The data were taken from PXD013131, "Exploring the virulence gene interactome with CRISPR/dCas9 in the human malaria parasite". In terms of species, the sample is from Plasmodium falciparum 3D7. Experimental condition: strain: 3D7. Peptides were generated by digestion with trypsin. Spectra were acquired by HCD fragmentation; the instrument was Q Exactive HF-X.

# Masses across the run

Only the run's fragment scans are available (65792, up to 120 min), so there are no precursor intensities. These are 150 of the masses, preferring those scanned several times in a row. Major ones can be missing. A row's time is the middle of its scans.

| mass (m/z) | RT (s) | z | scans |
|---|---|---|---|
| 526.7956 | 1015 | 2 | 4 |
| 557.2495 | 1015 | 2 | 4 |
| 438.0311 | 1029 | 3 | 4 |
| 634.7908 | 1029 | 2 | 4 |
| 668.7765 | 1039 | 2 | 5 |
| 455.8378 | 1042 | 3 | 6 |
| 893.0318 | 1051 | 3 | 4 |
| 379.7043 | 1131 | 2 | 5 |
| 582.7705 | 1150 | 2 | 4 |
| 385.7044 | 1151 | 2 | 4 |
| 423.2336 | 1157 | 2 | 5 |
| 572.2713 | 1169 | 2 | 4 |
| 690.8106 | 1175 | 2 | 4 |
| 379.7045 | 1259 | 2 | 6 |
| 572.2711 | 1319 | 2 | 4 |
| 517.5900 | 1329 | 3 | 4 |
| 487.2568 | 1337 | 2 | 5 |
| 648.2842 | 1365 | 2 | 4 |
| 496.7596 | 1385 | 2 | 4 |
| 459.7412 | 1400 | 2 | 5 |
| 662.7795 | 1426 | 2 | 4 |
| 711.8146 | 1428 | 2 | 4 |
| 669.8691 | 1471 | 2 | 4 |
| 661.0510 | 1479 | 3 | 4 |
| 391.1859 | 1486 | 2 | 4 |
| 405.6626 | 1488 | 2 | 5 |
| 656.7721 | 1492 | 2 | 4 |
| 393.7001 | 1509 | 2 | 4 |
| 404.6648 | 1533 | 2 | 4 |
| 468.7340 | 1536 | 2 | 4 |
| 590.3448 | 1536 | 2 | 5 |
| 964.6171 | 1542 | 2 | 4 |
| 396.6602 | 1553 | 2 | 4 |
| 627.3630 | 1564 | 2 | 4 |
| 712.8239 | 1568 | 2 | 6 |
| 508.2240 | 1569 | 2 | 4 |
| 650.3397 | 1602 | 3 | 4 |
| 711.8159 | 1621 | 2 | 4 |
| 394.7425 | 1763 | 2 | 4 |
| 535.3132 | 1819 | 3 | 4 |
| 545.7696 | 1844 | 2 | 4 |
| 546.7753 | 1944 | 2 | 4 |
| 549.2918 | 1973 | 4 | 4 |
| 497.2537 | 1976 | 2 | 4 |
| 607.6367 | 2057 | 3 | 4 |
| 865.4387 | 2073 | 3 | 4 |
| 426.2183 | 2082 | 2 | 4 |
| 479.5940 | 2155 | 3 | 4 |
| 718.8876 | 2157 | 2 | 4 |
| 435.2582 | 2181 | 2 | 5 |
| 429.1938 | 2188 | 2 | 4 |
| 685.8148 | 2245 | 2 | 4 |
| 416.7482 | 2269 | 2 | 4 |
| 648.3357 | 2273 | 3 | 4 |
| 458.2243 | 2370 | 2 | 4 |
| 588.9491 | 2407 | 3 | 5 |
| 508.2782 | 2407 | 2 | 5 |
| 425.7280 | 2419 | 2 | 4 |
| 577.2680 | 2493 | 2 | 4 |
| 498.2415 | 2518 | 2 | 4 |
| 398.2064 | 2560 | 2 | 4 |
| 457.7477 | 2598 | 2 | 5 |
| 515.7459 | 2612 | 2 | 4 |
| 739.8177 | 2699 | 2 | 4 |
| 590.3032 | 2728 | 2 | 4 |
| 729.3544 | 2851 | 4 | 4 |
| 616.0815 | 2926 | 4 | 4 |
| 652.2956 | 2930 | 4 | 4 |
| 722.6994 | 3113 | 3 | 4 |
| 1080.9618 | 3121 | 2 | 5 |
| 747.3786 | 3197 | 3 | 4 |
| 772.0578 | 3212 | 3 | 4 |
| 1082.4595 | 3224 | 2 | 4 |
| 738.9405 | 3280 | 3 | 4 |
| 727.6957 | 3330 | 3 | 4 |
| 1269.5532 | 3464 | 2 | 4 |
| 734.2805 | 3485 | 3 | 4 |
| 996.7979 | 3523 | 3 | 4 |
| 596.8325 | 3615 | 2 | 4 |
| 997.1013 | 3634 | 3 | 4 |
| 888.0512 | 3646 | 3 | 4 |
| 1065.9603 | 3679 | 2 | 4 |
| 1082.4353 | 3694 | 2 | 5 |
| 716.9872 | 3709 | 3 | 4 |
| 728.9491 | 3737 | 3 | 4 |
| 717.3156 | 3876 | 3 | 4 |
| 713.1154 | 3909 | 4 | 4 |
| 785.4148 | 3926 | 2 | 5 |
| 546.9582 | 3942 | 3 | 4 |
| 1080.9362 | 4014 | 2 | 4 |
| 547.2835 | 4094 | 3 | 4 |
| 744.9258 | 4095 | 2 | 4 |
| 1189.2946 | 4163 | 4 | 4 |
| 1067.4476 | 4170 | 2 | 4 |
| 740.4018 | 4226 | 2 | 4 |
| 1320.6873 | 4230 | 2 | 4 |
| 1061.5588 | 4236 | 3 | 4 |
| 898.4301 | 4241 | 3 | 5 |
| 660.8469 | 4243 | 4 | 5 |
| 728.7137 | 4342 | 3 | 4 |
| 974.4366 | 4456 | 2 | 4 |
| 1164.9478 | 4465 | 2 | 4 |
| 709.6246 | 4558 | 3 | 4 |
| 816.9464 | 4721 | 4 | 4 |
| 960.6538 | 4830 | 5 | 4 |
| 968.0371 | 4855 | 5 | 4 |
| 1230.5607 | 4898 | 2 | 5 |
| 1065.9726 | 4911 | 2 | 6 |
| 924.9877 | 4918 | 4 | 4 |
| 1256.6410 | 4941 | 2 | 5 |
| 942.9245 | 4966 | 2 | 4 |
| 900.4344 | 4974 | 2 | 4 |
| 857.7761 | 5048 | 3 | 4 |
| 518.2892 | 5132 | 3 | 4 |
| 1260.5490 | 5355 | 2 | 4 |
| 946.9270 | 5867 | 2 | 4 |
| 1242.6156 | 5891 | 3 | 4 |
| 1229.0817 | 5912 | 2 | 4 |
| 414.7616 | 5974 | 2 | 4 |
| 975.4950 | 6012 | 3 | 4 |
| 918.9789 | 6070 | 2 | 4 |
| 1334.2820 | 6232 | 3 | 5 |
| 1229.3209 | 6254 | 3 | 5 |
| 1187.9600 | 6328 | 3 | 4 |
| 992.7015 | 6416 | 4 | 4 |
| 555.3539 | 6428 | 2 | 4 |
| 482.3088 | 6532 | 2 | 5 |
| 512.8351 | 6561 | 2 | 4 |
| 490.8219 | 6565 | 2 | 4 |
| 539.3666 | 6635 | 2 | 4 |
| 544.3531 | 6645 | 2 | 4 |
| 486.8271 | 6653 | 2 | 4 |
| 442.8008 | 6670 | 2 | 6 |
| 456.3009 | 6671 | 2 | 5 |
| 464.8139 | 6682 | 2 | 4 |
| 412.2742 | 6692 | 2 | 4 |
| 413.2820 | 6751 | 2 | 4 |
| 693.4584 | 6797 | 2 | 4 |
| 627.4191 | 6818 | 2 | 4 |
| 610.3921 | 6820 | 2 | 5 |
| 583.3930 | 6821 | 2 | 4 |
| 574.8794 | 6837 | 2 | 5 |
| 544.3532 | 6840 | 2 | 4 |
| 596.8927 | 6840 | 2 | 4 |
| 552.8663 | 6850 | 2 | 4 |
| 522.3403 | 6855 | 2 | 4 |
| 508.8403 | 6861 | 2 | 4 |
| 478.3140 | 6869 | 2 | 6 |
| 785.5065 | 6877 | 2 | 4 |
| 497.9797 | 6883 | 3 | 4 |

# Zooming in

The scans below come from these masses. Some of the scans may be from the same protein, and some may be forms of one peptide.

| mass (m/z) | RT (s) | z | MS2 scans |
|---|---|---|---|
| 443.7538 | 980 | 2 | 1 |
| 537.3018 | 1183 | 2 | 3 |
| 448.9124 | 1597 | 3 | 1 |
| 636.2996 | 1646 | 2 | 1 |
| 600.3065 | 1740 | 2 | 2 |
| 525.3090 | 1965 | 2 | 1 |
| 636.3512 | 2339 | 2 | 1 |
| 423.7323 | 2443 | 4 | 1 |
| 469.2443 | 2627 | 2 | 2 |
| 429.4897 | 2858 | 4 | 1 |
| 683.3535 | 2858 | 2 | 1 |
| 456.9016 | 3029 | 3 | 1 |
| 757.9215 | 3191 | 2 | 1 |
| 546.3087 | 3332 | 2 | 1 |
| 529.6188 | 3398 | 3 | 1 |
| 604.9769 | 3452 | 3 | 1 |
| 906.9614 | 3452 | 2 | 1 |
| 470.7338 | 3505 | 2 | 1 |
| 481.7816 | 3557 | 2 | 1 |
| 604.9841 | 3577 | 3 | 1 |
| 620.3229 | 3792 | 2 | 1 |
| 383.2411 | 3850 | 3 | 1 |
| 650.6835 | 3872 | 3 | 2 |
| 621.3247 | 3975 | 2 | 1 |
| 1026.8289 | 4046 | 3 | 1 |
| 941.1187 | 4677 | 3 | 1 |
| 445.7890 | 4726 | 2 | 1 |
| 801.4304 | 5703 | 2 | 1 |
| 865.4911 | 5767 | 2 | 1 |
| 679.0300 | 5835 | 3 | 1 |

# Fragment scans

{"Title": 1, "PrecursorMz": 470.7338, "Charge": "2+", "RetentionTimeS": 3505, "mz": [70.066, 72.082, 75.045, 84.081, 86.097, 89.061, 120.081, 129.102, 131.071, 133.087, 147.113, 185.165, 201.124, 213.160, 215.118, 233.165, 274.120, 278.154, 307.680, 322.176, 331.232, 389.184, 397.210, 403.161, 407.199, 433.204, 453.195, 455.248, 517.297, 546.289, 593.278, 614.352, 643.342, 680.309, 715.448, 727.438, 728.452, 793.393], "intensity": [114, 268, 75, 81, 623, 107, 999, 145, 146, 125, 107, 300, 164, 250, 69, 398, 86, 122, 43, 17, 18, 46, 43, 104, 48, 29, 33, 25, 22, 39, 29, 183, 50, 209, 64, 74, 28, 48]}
Explained peaks: y1 = 147.113, y2 = 278.154, y3 = 407.199, y4 = 593.278, y5 = 680.309, y6 = 793.393, y1-H2O = 129.102, y3-H2O = 389.184, a2 = 233.165, internal LS = 201.124, internal SW = 274.120, internal SWE = 403.161, immonium K-NH3 = 84.081, immonium L/I = 86.097, immonium F = 120.081
Matches:
#1 FLSWEMK (confidence 0.99)
Source protein: Mitochondrial-processing peptidase subunit alpha, putative (PF3D7_0523100, Q8I3N3)

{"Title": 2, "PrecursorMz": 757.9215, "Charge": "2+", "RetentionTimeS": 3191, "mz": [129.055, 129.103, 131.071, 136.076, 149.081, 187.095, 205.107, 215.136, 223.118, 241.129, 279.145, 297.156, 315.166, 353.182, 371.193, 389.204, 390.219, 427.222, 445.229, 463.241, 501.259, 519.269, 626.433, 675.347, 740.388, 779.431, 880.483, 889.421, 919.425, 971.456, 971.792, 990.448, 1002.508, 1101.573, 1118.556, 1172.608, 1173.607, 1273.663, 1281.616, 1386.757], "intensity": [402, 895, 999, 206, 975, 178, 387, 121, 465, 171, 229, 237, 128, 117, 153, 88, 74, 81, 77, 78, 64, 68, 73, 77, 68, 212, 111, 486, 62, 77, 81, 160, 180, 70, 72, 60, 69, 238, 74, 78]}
Explained peaks: y7 = 889.421, y8 = 1002.508, y9 = 1101.573, y10 = 1172.608, y11 = 1273.663, y12 = 1386.757, b6 = 626.433, immonium Y = 136.076, y10 13C = 1173.607
Matches:
#1 KITAVIPYYGYAR (confidence 0.99)
Source protein: ribose-phosphate diphosphokinase (PF3D7_1325100, Q8IE67)

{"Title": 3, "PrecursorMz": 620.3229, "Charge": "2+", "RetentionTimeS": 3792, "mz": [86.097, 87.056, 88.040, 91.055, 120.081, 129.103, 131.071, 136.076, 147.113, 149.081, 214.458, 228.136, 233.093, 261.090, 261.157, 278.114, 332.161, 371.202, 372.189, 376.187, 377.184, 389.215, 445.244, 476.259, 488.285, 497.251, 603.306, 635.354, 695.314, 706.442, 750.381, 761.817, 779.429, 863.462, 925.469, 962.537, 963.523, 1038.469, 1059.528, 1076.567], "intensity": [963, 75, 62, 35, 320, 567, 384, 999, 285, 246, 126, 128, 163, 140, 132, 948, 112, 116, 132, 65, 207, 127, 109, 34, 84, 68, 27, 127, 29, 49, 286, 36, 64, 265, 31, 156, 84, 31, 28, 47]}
Explained peaks: y1 = 147.113, y2 = 261.157, y3 = 389.215, y4 = 488.285, y5 = 635.354, y6 = 750.381, y7 = 863.462, y8 = 962.537, b2 = 278.114, b3 = 377.184, y1-H2O = 129.103, y3-NH3 = 372.189, b2-NH3 = 261.090, internal VQ = 228.136, internal IDF = 376.187, immonium L/I = 86.097, immonium N = 87.056, immonium D = 88.040, immonium F = 120.081, immonium Y = 136.076
Matches:
#1 YNVIDFVQNK (confidence 0.99)
Source protein: Polyubiquitin binding protein, putative (PF3D7_1363400, A0A5K1K8W0)

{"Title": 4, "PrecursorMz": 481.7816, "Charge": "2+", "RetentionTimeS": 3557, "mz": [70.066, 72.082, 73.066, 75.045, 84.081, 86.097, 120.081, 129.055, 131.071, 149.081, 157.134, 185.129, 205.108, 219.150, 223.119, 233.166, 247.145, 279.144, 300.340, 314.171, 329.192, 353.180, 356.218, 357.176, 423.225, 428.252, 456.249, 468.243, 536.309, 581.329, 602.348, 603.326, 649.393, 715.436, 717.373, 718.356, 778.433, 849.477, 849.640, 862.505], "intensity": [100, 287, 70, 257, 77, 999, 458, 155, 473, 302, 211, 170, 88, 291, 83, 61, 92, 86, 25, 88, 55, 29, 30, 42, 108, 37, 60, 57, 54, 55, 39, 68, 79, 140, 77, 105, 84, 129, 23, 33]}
Explained peaks: y3 = 423.225, y4 = 536.309, y5 = 649.393, y6 = 778.433, y7 = 849.477, b2 = 185.129, b3 = 314.171, a2 = 157.134, internal ELL = 356.218, immonium K-NH3 = 84.081, immonium L/I = 86.097, immonium F = 120.081
Matches:
#1 IAELLFEK (confidence 0.99)
Source protein: Actin-like protein, putative (PF3D7_0505200, Q8I450)

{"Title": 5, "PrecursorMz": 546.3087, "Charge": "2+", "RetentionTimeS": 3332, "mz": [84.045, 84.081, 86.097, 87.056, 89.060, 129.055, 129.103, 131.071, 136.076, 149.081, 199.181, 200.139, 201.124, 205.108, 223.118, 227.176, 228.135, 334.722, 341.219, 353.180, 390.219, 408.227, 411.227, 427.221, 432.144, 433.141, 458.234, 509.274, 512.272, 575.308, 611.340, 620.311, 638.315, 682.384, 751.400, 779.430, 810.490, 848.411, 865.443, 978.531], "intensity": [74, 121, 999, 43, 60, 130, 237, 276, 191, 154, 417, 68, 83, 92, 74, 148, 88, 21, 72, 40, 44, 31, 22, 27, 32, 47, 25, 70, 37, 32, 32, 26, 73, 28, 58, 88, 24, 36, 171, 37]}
Explained peaks: y3 = 408.227, y4 = 509.274, y5 = 638.315, y6 = 751.400, y7 = 865.443, y8 = 978.531, b2 = 227.176, b3 = 341.219, y1-H2O = 129.103, y5-H2O = 620.311, y7-NH3 = 848.411, a2 = 199.181, internal LN-CO = 200.139, internal LN = 228.135, immonium E-H2O = 84.045, immonium K-NH3 = 84.081, immonium L/I = 86.097, immonium N = 87.056
Matches:
#1 ILNIETNFK (confidence 0.99)
Source protein: Uncharacterized protein (PF3D7_1124300, Q8IIC0)

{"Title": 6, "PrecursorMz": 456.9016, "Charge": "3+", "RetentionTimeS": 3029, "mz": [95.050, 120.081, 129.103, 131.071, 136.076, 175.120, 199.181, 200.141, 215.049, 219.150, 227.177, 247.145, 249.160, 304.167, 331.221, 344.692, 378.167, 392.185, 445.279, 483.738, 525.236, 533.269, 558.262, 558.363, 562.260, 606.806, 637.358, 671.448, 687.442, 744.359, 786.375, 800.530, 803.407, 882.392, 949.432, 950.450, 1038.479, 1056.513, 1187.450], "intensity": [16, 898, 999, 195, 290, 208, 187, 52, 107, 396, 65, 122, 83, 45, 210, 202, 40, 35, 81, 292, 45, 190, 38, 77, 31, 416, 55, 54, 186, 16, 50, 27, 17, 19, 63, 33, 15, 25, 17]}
Explained peaks: y1 = 175.120, y2 = 331.221, y5 2+ = 344.692, y6 = 803.407, y7 2+ = 483.738, y8 2+ = 533.269, y9 2+ = 606.806, b3 = 304.167, b9 = 1038.479, y4-NH3 = 558.262, y6-NH3 = 786.375, y7-NH3 = 949.432, a2 = 129.103, internal VF-CO = 219.150, internal VF = 247.145, internal VYD = 378.167, internal YDI = 392.185, internal FVYD = 525.236, immonium F = 120.081, immonium Y = 136.076
Matches:
#1 GVFVYDIEDRR (confidence 0.99)
Source protein: Ornithine aminotransferase (OAT, Q6LFH8)

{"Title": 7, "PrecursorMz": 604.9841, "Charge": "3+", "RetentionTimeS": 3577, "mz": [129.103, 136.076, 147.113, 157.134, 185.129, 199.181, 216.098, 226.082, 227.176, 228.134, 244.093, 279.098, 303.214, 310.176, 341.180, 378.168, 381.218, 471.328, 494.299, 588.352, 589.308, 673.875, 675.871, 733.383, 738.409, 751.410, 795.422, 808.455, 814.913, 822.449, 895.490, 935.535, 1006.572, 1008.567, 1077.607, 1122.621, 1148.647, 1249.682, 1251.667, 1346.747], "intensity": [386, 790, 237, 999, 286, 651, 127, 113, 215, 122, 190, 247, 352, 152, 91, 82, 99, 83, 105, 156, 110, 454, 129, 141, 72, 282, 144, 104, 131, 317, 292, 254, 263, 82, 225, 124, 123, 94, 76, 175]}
Explained peaks: y1 = 147.113, y2 = 310.176, y3 = 381.218, y4 = 494.299, y7 = 808.455, y8 = 895.490, y9 = 1008.567, y10 = 1122.621, y11 = 1251.667, y12 2+ = 675.871, y13 2+ = 733.383, y14 2+ = 814.913, b2 = 185.129, y1-H2O = 129.103, a2 = 157.134, internal EN-CO = 216.098, internal EN-H2O = 226.082, internal NL = 228.134, internal EN = 244.093, internal YD = 279.098, internal YDV = 378.168, immonium Y = 136.076
Matches:
#1 ALYDVENLSAKDIAYK (confidence 0.99)
Source protein: ATP-dependent protease subunit ClpQ (PF3D7_1230400, Q8I5B6)

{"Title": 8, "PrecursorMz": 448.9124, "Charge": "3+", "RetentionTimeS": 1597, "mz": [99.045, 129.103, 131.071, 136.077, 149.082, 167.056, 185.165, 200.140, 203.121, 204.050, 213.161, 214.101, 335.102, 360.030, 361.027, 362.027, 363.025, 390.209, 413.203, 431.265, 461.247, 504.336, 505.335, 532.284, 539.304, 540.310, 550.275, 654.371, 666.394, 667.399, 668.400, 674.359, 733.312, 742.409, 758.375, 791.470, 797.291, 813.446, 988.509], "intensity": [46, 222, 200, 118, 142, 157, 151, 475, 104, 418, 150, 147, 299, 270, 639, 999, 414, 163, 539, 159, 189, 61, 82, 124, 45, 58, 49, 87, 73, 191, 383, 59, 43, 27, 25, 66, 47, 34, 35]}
Explained peaks: y4 = 390.209, y5 = 461.247, y6 = 532.284, y8 = 674.359, b7 = 742.409, b8 = 813.446
Matches:
#1 TKEQIAAAAAASGR (confidence 0.90)
Source protein: 40S ribosomal protein S25 (PF3D7_1421200, Q8ILN8)

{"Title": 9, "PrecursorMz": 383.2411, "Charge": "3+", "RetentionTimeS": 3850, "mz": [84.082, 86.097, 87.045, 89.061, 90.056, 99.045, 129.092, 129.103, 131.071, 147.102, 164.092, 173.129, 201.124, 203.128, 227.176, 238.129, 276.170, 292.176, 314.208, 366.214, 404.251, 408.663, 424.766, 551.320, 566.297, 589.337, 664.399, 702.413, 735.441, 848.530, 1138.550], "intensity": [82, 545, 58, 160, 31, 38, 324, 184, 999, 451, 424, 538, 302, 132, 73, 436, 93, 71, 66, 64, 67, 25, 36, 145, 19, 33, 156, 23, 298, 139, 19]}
Explained peaks: y3 = 404.251, y4 = 551.320, y5 = 664.399, y6 = 735.441, y7 = 848.530, y7 2+ = 424.766, y1-H2O = 129.103, internal SLL = 314.208, immonium K-NH3 = 84.082, immonium L/I = 86.097
Matches:
#1 VSLLALFKEK (confidence 0.99)
Source protein: 40S ribosomal protein S23, putative (PF3D7_0306900, O97248)

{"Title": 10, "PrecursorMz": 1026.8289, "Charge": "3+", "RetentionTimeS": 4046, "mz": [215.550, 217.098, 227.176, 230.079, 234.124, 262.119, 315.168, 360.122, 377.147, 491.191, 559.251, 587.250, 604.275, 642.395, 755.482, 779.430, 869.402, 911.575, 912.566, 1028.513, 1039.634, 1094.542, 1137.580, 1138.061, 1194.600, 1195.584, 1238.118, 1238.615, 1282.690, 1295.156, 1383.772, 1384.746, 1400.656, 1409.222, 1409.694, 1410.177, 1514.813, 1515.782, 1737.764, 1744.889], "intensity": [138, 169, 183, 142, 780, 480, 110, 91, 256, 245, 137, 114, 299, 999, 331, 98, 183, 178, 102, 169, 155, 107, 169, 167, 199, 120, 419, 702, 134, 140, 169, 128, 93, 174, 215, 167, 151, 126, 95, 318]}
Explained peaks: y5 = 642.395, y6 = 755.482, y8 = 911.575, y9 = 1039.634, y12 = 1383.772, y13 = 1514.813, y15 = 1744.889, y20 2+ = 1137.580, y21 2+ = 1194.600, y22 2+ = 1238.118, b2 = 262.119, b3 = 377.147, b4 = 491.191, b5 = 604.275, b3-NH3 = 360.122, b5-NH3 = 587.250, a2 = 234.124, internal DN = 230.079, internal NLS = 315.168, y22 2+ 13C = 1238.615
Matches:
#1 NFDNLSNSNSQITEMTNEQGVIPLREK (confidence 0.99)
Source protein: ethanolamine kinase (PF3D7_1124600, Q8IIB7)

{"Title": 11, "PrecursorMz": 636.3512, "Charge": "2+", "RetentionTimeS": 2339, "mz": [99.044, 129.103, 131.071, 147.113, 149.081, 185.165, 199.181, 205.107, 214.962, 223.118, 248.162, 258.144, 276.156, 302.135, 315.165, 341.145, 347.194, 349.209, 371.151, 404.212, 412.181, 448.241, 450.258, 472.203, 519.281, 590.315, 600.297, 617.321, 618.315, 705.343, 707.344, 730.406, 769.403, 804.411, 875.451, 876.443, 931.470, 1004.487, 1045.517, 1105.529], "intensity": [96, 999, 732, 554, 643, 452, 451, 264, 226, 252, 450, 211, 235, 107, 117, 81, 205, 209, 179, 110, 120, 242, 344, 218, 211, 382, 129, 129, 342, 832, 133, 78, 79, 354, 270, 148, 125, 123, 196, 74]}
Explained peaks: y1 = 147.113, y2 = 276.156, y3 = 404.212, y5 = 617.321, y6 = 730.406, y8 = 931.470, y9 = 1045.517, y1-H2O = 129.103, y2-H2O = 258.144, y5-NH3 = 600.297, a2 = 199.181
Matches:
#1 LLNSNINVQEK (confidence 0.99)
Source protein: Uncharacterized protein (PF3D7_1013600, Q8IJQ9)

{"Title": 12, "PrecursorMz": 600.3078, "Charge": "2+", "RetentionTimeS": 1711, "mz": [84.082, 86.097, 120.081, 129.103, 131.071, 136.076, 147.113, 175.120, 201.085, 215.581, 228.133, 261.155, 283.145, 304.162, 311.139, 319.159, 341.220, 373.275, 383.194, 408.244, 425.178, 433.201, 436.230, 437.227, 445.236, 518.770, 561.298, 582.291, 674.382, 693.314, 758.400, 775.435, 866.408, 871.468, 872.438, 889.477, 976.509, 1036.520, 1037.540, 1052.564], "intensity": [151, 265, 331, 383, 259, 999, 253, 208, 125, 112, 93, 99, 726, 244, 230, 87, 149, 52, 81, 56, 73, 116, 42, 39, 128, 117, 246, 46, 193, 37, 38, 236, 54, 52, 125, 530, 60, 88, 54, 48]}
Explained peaks: y1 = 175.120, y2 = 304.162, y3 = 433.201, y4 = 561.298, y5 = 674.382, y6 = 775.435, y7 = 889.477, y7 2+ = 445.236, y8 2+ = 518.770, b2 = 311.139, b3 = 425.178, y6-NH3 = 758.400, y7-H2O = 871.468, y7-NH3 = 872.438, y7-H2O 2+ = 436.230, a2 = 283.145, immonium K-NH3 = 84.082, immonium L/I = 86.097, immonium F = 120.081, immonium Y = 136.076
Matches:
#1 YFNTLKEER (confidence 0.99)
Source protein: ethanolamine kinase (PF3D7_1124600, Q8IIB7)

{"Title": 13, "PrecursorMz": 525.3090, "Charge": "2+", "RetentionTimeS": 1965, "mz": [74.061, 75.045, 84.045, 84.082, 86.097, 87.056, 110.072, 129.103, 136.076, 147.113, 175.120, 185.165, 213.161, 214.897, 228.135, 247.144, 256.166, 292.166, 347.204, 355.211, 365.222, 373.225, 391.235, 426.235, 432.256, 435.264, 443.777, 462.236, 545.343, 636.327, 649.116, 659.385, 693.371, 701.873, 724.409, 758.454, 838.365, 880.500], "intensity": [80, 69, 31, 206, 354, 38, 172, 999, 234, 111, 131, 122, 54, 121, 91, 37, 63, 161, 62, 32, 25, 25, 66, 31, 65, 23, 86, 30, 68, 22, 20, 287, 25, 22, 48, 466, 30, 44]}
Explained peaks: y1 = 175.120, y4 = 432.256, y5 = 545.343, y6 = 659.385, y7 = 758.454, y8 2+ = 443.777, b2 = 292.166, b3 = 391.235, y8-NH3 2+ = 435.264, b3-H2O = 373.225, internal NL = 228.135, immonium K-NH3 = 84.082, immonium L/I = 86.097, immonium N = 87.056, immonium Y = 136.076
Matches:
#1 YKVNLSVAR (confidence 0.99)
Source protein: 40S ribosomal protein S25 (PF3D7_1421200, Q8ILN8)

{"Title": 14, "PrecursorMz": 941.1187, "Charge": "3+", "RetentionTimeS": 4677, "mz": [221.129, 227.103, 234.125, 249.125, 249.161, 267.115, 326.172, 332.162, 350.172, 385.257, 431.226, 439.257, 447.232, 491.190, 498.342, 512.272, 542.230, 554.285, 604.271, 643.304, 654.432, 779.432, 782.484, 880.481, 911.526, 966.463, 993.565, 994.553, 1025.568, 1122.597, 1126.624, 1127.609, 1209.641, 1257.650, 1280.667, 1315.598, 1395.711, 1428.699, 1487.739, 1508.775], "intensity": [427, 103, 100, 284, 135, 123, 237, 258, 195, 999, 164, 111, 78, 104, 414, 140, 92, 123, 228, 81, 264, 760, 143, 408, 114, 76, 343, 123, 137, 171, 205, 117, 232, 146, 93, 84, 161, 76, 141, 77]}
Compared with scan 10, this peptide measures about 257.13 Da lighter. Recurring here: that scan's b4 and b5. Moved by the same mass: scan 10's y5 to 385.257 (y3 here), y6 to 498.342 (y4 here), y8 to 654.432 (y6 here), y12 to 1126.624 (y10 here), y15 to 1487.739 (y13 here).
Explained peaks: y3 = 385.257, y4 = 498.342, y6 = 654.432, y7 = 782.484, y8 = 911.526, y9 = 1025.568, y10 = 1126.624, y11 = 1257.650, y13 = 1487.739, b4 = 491.190, b5 = 604.271, a2 = 234.125
Matches:
#1 NFDNLSNSNSQITEMTNEQGVIPLR (confidence 0.90)
Source protein: ethanolamine kinase (PF3D7_1124600, Q8IIB7)

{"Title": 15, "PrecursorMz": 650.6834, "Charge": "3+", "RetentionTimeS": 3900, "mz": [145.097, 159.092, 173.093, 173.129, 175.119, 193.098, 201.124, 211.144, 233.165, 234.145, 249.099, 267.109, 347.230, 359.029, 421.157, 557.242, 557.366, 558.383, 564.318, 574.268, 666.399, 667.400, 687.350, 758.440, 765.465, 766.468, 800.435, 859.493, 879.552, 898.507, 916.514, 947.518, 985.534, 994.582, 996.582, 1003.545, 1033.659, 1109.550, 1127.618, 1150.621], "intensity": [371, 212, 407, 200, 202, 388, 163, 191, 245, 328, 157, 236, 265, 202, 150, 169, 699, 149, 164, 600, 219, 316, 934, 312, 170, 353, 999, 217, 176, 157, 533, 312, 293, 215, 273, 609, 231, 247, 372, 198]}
Explained peaks: y2 = 234.145, y3 = 347.230, y5 = 557.366, y7 = 758.440, y8 = 859.493, y9 = 916.514, y10 = 1003.545, y11 = 1150.621, b5 = 574.268, b6 = 687.350, b7 = 800.435, y9-H2O = 898.507, y10-H2O = 985.534, b5-NH3 = 557.242, internal LS-CO = 173.129, internal LS = 201.124, internal PL = 211.144
Matches:
#1 KMENAILFSGTSNPLLSK (confidence 0.99)
Source protein: ribose-phosphate diphosphokinase (PF3D7_1325100, Q8IE67)

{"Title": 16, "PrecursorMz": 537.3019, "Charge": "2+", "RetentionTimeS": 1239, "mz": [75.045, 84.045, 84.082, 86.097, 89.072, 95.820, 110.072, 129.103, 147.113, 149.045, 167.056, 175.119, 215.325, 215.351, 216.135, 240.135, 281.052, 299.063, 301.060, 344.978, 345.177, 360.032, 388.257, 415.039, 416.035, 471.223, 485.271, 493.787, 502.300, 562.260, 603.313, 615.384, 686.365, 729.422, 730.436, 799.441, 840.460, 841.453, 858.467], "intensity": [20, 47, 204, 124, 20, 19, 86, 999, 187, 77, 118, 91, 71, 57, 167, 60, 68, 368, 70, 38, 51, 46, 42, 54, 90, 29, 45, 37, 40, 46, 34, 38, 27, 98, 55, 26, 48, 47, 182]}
Explained peaks: y1 = 147.113, y3 = 388.257, y4 = 502.300, y5 = 615.384, y6 = 729.422, y7 = 858.467, y8 2+ = 493.787, b2 = 216.135, b3 = 345.177, y1-H2O = 129.103, y4-NH3 = 485.271, y7-H2O = 840.460, internal ENLN = 471.223, immonium E-H2O = 84.045, immonium K-NH3 = 84.082, immonium L/I = 86.097
Matches:
#1 SKENLNLQK (confidence 0.99)
Source protein: Mitochondrial-processing peptidase subunit alpha, putative (PF3D7_0523100, Q8I3N3)

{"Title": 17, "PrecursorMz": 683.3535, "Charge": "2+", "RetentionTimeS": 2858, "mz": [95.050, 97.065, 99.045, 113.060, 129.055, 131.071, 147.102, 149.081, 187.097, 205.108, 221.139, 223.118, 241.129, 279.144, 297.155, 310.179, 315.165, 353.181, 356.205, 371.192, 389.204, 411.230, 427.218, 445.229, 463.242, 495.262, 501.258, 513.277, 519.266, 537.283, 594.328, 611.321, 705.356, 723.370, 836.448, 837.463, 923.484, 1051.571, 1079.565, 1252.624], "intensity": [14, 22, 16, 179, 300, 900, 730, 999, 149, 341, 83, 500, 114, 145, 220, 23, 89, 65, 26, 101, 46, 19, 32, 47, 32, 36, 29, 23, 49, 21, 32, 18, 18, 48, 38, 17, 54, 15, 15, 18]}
Explained peaks: y4 = 495.262, y5 = 594.328, y6 = 723.370, y7 = 836.448, y8 = 923.484, y11 = 1252.624, b3 = 315.165, y6-H2O = 705.356, y6-H2O 2+ = 353.181, b3-H2O = 297.155
Matches:
#1 ISNQSIEVNFSK (confidence 0.90)
Source protein: Polypyrimidine tract-binding protein, putative (PF3D7_0606500, C6KSR3)

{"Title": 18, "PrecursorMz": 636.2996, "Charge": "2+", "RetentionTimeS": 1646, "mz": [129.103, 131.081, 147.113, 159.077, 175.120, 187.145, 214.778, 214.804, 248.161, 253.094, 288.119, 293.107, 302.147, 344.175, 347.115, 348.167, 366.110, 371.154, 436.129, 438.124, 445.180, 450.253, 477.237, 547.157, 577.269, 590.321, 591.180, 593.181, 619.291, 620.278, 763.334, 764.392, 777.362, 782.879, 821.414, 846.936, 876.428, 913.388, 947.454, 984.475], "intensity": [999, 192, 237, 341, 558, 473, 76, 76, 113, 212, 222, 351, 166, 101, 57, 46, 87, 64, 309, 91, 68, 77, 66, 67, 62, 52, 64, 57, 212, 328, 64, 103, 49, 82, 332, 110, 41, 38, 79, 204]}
Explained peaks: y1 = 175.120, y4 = 477.237, y5 = 590.321, y7 = 764.392, y8 = 821.414, y9 = 984.475, b2 = 159.077, b3 = 288.119, a2 = 131.081
Matches:
#1 SAEYGSSLQSSR (confidence 0.85)

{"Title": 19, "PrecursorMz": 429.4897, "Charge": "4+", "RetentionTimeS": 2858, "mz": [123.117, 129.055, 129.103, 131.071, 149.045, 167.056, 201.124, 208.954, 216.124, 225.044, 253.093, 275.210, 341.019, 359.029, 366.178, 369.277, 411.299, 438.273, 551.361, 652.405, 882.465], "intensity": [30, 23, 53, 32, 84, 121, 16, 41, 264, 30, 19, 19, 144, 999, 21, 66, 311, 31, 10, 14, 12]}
Explained peaks: y2 = 275.210, y3 = 438.273, y4 = 551.361, y5 = 652.405, y7 = 882.465, y1-H2O = 129.103
Matches:
#1 ILHDIQLDDTIYKK (confidence 0.90)
Source protein: ethanolamine kinase (PF3D7_1124600, Q8IIB7)

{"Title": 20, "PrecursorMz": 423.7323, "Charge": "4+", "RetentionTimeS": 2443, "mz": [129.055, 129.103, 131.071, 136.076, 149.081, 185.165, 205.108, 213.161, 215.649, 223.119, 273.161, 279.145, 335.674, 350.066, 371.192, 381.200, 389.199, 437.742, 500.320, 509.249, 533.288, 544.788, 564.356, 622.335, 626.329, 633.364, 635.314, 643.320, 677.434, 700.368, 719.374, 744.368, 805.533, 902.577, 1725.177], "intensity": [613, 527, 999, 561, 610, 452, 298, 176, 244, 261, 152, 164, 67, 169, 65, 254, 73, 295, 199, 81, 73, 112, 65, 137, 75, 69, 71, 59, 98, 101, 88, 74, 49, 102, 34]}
Explained peaks: y3 2+ = 215.649, y4 2+ = 273.161, y6 2+ = 381.200, y7 2+ = 437.742, y9 2+ = 544.788, b6 = 719.374, y5-NH3 = 643.320, y6-NH3 = 744.368, immonium Y = 136.076
Matches:
#1 LKQAYDVLTDDVRR (confidence 0.99)
Source protein: DnaJ protein, putative (PF3D7_0919100, Q8I2W2)

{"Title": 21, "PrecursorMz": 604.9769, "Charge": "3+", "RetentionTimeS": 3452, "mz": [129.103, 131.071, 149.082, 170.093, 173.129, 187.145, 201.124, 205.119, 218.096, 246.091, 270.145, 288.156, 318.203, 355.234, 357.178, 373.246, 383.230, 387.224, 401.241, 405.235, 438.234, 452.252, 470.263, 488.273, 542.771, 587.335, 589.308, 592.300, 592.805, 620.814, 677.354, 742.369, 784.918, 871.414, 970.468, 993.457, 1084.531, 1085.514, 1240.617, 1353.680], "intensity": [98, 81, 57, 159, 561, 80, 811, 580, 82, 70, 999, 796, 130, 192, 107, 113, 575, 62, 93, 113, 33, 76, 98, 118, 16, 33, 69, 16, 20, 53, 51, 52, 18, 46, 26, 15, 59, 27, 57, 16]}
Explained peaks: y6 = 742.369, y7 = 871.414, y8 = 970.468, y9 = 1084.531, y9 2+ = 542.771, y10 2+ = 592.300, y11 = 1240.617, y11 2+ = 620.814, y12 = 1353.680, y12 2+ = 677.354, b2 = 246.091, y1-H2O = 129.103, a2 = 218.096, y10 2+ 13C = 592.805
Matches:
#1 NMTLIGVNVEHDELTK (confidence 0.90)
Source protein: Mitochondrial-processing peptidase subunit alpha, putative (PF3D7_0523100, Q8I3N3)

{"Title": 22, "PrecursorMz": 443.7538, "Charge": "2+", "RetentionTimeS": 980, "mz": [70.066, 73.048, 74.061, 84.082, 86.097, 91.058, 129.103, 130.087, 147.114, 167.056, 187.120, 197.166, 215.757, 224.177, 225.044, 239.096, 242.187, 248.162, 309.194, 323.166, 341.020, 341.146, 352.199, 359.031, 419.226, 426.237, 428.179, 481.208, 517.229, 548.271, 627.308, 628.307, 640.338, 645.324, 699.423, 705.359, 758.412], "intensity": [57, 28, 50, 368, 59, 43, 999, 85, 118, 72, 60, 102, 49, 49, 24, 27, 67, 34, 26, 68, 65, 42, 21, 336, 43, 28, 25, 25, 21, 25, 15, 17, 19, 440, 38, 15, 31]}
Explained peaks: y1 = 147.114, y4 = 419.226, y5 = 548.271, y6 = 645.324, y6 2+ = 323.166, y7 = 758.412, b2 = 242.187, y1-H2O = 129.103, y1-NH3 = 130.087, y6-H2O = 627.308, b2-H2O = 224.177, internal PEN = 341.146, internal PENS = 428.179, immonium P = 70.066, immonium K-NH3 = 84.082, immonium L/I = 86.097
Matches:
#1 KIPENSAK (confidence 0.95)
Source protein: Ornithine aminotransferase (OAT, Q6LFH8)

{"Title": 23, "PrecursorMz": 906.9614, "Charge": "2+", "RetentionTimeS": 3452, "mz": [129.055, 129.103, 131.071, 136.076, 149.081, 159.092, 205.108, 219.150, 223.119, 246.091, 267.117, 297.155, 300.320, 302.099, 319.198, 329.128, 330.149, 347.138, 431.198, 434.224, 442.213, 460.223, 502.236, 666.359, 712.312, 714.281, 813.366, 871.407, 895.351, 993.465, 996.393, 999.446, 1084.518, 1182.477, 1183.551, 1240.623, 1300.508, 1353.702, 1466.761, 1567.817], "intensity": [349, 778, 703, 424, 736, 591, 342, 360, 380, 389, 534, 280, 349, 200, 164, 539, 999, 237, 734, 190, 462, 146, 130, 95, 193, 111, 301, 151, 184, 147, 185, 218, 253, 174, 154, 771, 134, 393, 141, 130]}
Same neutral mass as scan 21, at another charge and at about the same time. Shared peaks include scan 21's b2, y7, y9, y11 and y12.
Explained peaks: y7 = 871.407, y9 = 1084.518, y11 = 1240.623, y12 = 1353.702, y13 = 1466.761, y14 = 1567.817, b2 = 246.091, b3 = 347.138, b4 = 460.223, y1-H2O = 129.103, b3-H2O = 329.128, b4-H2O = 442.213
Matches:
#1 NMTLIGVNVEHDELTK (confidence 0.90)
Source protein: Mitochondrial-processing peptidase subunit alpha, putative (PF3D7_0523100, Q8I3N3)

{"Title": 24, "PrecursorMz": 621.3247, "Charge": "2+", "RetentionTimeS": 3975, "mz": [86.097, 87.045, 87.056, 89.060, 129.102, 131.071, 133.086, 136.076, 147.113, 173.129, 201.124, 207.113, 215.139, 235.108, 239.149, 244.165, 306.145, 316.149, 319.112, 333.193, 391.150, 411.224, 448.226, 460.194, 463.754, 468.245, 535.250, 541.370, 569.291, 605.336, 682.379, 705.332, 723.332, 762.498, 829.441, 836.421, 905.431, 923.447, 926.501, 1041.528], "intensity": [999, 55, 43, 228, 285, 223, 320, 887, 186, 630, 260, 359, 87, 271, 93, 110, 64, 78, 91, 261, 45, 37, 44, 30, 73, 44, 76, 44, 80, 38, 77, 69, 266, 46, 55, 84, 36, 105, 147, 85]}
Explained peaks: y1 = 147.113, y4 = 468.245, y5 = 569.291, y6 = 682.379, y7 = 829.441, y8 = 926.501, y8 2+ = 463.754, y9 = 1041.528, b2 = 201.124, b3 = 316.149, y1-H2O = 129.102, a2 = 173.129, internal YA-CO = 207.113, internal LT = 215.139, internal YA = 235.108, immonium L/I = 86.097, immonium Y = 136.076
Matches:
#1 SLDPFLTYASK (confidence 0.99)
Source protein: Rab GTPase activator, putative (PF3D7_1467900, Q8IKF8)

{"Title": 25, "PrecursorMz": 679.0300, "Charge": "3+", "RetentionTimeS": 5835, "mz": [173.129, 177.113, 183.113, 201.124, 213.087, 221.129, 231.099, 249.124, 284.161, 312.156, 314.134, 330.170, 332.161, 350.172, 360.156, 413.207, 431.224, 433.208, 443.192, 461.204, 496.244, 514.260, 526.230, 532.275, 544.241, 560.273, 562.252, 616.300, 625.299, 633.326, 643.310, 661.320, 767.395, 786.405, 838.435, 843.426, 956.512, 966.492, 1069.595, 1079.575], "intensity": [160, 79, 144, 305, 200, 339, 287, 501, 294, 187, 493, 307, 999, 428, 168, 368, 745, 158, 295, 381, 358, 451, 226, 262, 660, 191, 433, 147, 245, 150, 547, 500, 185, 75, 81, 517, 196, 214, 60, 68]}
Explained peaks: y6 = 786.405, y7 = 843.426, y8 = 956.512, y9 = 1069.595, b7 = 767.395, b8 = 838.435, b9 = 966.492, b10 = 1079.575, y7-H2O 2+ = 413.207
Matches:
#1 VPVDNLEAQLIGLDYFTK (confidence 0.90)
Source protein: ribose-phosphate diphosphokinase (PF3D7_1325100, Q8IE67)

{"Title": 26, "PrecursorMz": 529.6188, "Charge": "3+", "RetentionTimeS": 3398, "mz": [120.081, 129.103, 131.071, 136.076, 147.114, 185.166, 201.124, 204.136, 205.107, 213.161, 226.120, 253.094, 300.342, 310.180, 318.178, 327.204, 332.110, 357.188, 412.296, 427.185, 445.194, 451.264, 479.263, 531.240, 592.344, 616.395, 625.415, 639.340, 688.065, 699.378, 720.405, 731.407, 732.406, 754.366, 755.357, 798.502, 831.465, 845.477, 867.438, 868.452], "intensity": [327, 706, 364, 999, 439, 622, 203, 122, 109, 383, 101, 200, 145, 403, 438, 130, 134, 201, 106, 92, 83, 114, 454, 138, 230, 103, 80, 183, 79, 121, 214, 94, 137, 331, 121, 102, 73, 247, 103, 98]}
Against scan 19, this peptide measures about 128.10 Da lighter. Moved by the same mass: that scan's y2 to 147.114 (y1 here), y3 to 310.180 (y2 here), y7 to 754.366 (y6 here).
Explained peaks: y1 = 147.114, y2 = 310.180, y5 = 639.340, y6 = 754.366, y7 = 867.438, b4 = 479.263, b5 = 592.344, b6 = 720.405, y1-H2O = 129.103, internal DDT = 332.110, internal LDDT = 445.194, immonium Y = 136.076
Matches:
#1 ILHDIQLDDTIYK (confidence 0.99)
Source protein: ethanolamine kinase (PF3D7_1124600, Q8IIB7)

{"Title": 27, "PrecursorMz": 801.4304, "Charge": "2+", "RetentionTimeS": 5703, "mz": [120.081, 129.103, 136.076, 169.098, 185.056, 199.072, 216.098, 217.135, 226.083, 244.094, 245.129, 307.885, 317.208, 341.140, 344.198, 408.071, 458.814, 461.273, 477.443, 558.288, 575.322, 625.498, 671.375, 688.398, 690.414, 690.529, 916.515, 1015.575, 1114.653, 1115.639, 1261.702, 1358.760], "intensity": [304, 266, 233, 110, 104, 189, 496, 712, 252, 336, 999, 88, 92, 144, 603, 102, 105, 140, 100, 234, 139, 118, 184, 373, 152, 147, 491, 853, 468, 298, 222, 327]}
Explained peaks: y4 = 461.273, y5 = 575.322, y6 = 688.398, y8 = 916.515, y9 = 1015.575, y10 = 1114.653, y11 = 1261.702, y12 = 1358.760, b2 = 244.094, b3 = 341.140, y1-H2O = 129.103, y5-NH3 = 558.288, y6-NH3 = 671.375, b2-H2O = 226.083, a2 = 216.098, internal PF-CO = 217.135, internal PF = 245.129, internal PFV = 344.198, immonium F = 120.081
Matches:
#1 NEPFVVDILNSLNK (confidence 0.99)
Source protein: Importin alpha re-exporter, putative (PF3D7_0932800, Q8I2I8)

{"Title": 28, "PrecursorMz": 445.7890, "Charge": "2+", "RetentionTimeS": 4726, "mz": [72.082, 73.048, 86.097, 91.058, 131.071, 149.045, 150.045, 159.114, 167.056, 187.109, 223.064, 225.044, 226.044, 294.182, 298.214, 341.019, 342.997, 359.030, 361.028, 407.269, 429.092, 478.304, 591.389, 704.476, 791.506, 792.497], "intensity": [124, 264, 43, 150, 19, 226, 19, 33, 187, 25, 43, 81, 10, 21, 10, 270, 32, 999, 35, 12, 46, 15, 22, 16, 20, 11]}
Relative to scan 9, the neutral mass is about 257.14 Da lighter. Moved by the same mass: that scan's y4 to 294.182 (y2 here), y5 to 407.269 (y3 here), y6 to 478.304 (y4 here), y7 to 591.389 (y5 here).
Explained peaks: y2 = 294.182, y3 = 407.269, y4 = 478.304, y5 = 591.389, y6 = 704.476, y7 = 791.506, b2 = 187.109, a2 = 159.114, immonium V = 72.082, immonium L/I = 86.097
Matches:
#1 VSLLALFK (confidence 0.90)
Source protein: 40S ribosomal protein S23, putative (PF3D7_0306900, O97248)

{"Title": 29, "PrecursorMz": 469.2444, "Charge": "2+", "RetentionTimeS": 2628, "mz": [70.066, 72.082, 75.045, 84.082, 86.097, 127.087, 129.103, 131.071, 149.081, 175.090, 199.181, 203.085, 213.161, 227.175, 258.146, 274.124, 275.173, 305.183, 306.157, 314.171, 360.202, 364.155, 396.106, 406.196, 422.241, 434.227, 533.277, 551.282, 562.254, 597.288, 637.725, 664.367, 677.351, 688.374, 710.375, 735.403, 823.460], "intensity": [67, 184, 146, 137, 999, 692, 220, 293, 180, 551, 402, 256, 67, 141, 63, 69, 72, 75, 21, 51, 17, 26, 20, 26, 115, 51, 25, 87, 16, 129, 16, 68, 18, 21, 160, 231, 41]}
Explained peaks: y2 = 275.173, y3 = 422.241, y4 = 551.282, y5 = 664.367, y6 = 735.403, b2 = 203.085, b3 = 274.124, y1-H2O = 129.103, y2-NH3 = 258.146, y4-H2O = 533.277, a2 = 175.090, internal ALE = 314.171, immonium K-NH3 = 84.082, immonium L/I = 86.097
Matches:
#1 AMALEFQK (confidence 0.99)
Source protein: Mitochondrial-processing peptidase subunit alpha, putative (PF3D7_0523100, Q8I3N3)

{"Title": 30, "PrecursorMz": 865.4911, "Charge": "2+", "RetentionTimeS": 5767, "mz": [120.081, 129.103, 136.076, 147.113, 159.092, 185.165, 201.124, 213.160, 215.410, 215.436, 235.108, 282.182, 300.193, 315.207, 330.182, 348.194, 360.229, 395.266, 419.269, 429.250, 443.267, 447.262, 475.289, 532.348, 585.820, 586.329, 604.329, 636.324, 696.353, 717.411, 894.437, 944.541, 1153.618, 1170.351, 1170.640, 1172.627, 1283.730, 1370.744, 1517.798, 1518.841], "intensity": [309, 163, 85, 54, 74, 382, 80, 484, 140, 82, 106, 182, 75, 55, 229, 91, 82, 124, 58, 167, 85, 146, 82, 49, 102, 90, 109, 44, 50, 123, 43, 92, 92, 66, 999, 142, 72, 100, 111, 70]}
Explained peaks: y1 = 147.113, y4 = 475.289, y5 = 604.329, y6 = 717.411, y8 = 944.541, y10 = 1170.640, y10 2+ = 585.820, y11 = 1283.730, y12 = 1370.744, y13 = 1517.798, b2 = 213.160, b3 = 360.229, b4 = 447.262, y1-H2O = 129.103, y5-H2O = 586.329, y10-NH3 = 1153.618, b4-H2O = 429.250, a2 = 185.165, a4 = 419.269, internal SL = 201.124, internal FS = 235.108, internal LFS-H2O = 330.182, internal LFS = 348.194, internal PENILE = 696.353, immonium F = 120.081
Matches:
#1 VLFSLPENILENTLK (confidence 0.99)
Source protein: Haloacid dehalogenase-like hydrolase (PF3D7_1033400, Q8IJ74)

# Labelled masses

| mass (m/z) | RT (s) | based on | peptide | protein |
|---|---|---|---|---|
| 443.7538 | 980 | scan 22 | KIPENSAK | OAT |
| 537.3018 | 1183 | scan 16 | SKENLNLQK | Mitochondrial-processing peptidase subunit alpha, putative (Q8I3N3) |
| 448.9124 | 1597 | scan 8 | TKEQIAAAAAASGR | 40S ribosomal protein S25 (Q8ILN8) |
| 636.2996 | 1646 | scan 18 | SAEYGSSLQSSR | - |
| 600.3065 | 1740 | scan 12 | YFNTLKEER | ethanolamine kinase (Q8IIB7) |
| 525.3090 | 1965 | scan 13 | YKVNLSVAR | 40S ribosomal protein S25 (Q8ILN8) |
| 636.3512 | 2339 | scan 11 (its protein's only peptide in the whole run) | LLNSNINVQEK | Uncharacterized protein (Q8IJQ9) (rests on one peptide) |
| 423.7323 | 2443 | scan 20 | LKQAYDVLTDDVRR | DnaJ protein, putative (Q8I2W2) |
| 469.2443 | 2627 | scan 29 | AMALEFQK | Mitochondrial-processing peptidase subunit alpha, putative (Q8I3N3) |
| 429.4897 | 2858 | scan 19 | ILHDIQLDDTIYKK | ethanolamine kinase (Q8IIB7) |
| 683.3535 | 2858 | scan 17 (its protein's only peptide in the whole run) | ISNQSIEVNFSK | Polypyrimidine tract-binding protein, putative (C6KSR3) (rests on one peptide) |
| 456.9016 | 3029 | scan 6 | GVFVYDIEDRR | OAT |
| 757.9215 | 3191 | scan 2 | KITAVIPYYGYAR | ribose-phosphate diphosphokinase (Q8IE67) |
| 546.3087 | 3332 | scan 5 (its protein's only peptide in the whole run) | ILNIETNFK | Uncharacterized protein (Q8IIC0) (rests on one peptide) |
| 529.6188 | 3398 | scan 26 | ILHDIQLDDTIYK | ethanolamine kinase (Q8IIB7) |
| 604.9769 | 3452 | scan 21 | NMTLIGVNVEHDELTK | Mitochondrial-processing peptidase subunit alpha, putative (Q8I3N3) |
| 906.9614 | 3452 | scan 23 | NMTLIGVNVEHDELTK | Mitochondrial-processing peptidase subunit alpha, putative (Q8I3N3) |
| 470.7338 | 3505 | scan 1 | FLSWEMK | Mitochondrial-processing peptidase subunit alpha, putative (Q8I3N3) |
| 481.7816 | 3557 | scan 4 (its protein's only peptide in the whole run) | IAELLFEK | Actin-like protein, putative (Q8I450) (rests on one peptide) |
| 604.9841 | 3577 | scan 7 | ALYDVENLSAKDIAYK | ATP-dependent protease subunit ClpQ (Q8I5B6) |
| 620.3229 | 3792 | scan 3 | YNVIDFVQNK | Polyubiquitin binding protein, putative (A0A5K1K8W0) |
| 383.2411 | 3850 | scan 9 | VSLLALFKEK | 40S ribosomal protein S23, putative (O97248) |
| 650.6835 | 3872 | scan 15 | KMENAILFSGTSNPLLSK | ribose-phosphate diphosphokinase (Q8IE67) |
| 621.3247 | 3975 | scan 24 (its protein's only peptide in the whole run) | SLDPFLTYASK | Rab GTPase activator, putative (Q8IKF8) (rests on one peptide) |
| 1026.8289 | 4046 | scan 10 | NFDNLSNSNSQITEMTNEQGVIPLREK | ethanolamine kinase (Q8IIB7) |
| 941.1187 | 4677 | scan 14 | NFDNLSNSNSQITEMTNEQGVIPLR | ethanolamine kinase (Q8IIB7) |
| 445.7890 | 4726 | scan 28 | VSLLALFK | 40S ribosomal protein S23, putative (O97248) |
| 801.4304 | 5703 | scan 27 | NEPFVVDILNSLNK | Importin alpha re-exporter, putative (Q8I2I8) |
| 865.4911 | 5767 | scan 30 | VLFSLPENILENTLK | Haloacid dehalogenase-like hydrolase (Q8IJ74) |
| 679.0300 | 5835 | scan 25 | VPVDNLEAQLIGLDYFTK | ribose-phosphate diphosphokinase (Q8IE67) |

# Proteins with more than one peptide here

- Scans 1, 16, 21, 23 and 29: 4 peptides of Mitochondrial-processing peptidase subunit alpha, putative (PF3D7_0523100, Q8I3N3). These scans cover residues 27-35, 213-219, 285-300 and 429-436 of its 534 residues.
- Scans 2, 15 and 25: 3 peptides of ribose-phosphate diphosphokinase (PF3D7_1325100, Q8IE67). These scans cover residues 114-131, 198-210 and 256-273 of its 437 residues.
- Scans 6 and 22: 2 peptides of Ornithine aminotransferase (OAT, Q6LFH8). These scans cover residues 37-47 and 132-139 of its 414 residues.
- Scans 8 and 13: 2 peptides of 40S ribosomal protein S25 (PF3D7_1421200, Q8ILN8). These scans cover residues 8-21 and 68-76 of its 105 residues.
- Scans 9 and 28: 2 peptides of 40S ribosomal protein S23, putative (PF3D7_0306900, O97248). These scans cover residues 130-139 of its 145 residues.
- Scans 10, 12, 14, 19 and 26: 5 peptides of ethanolamine kinase (PF3D7_1124600, Q8IIB7). These scans cover residues 28-54, 207-220 and 242-250 of its 423 residues.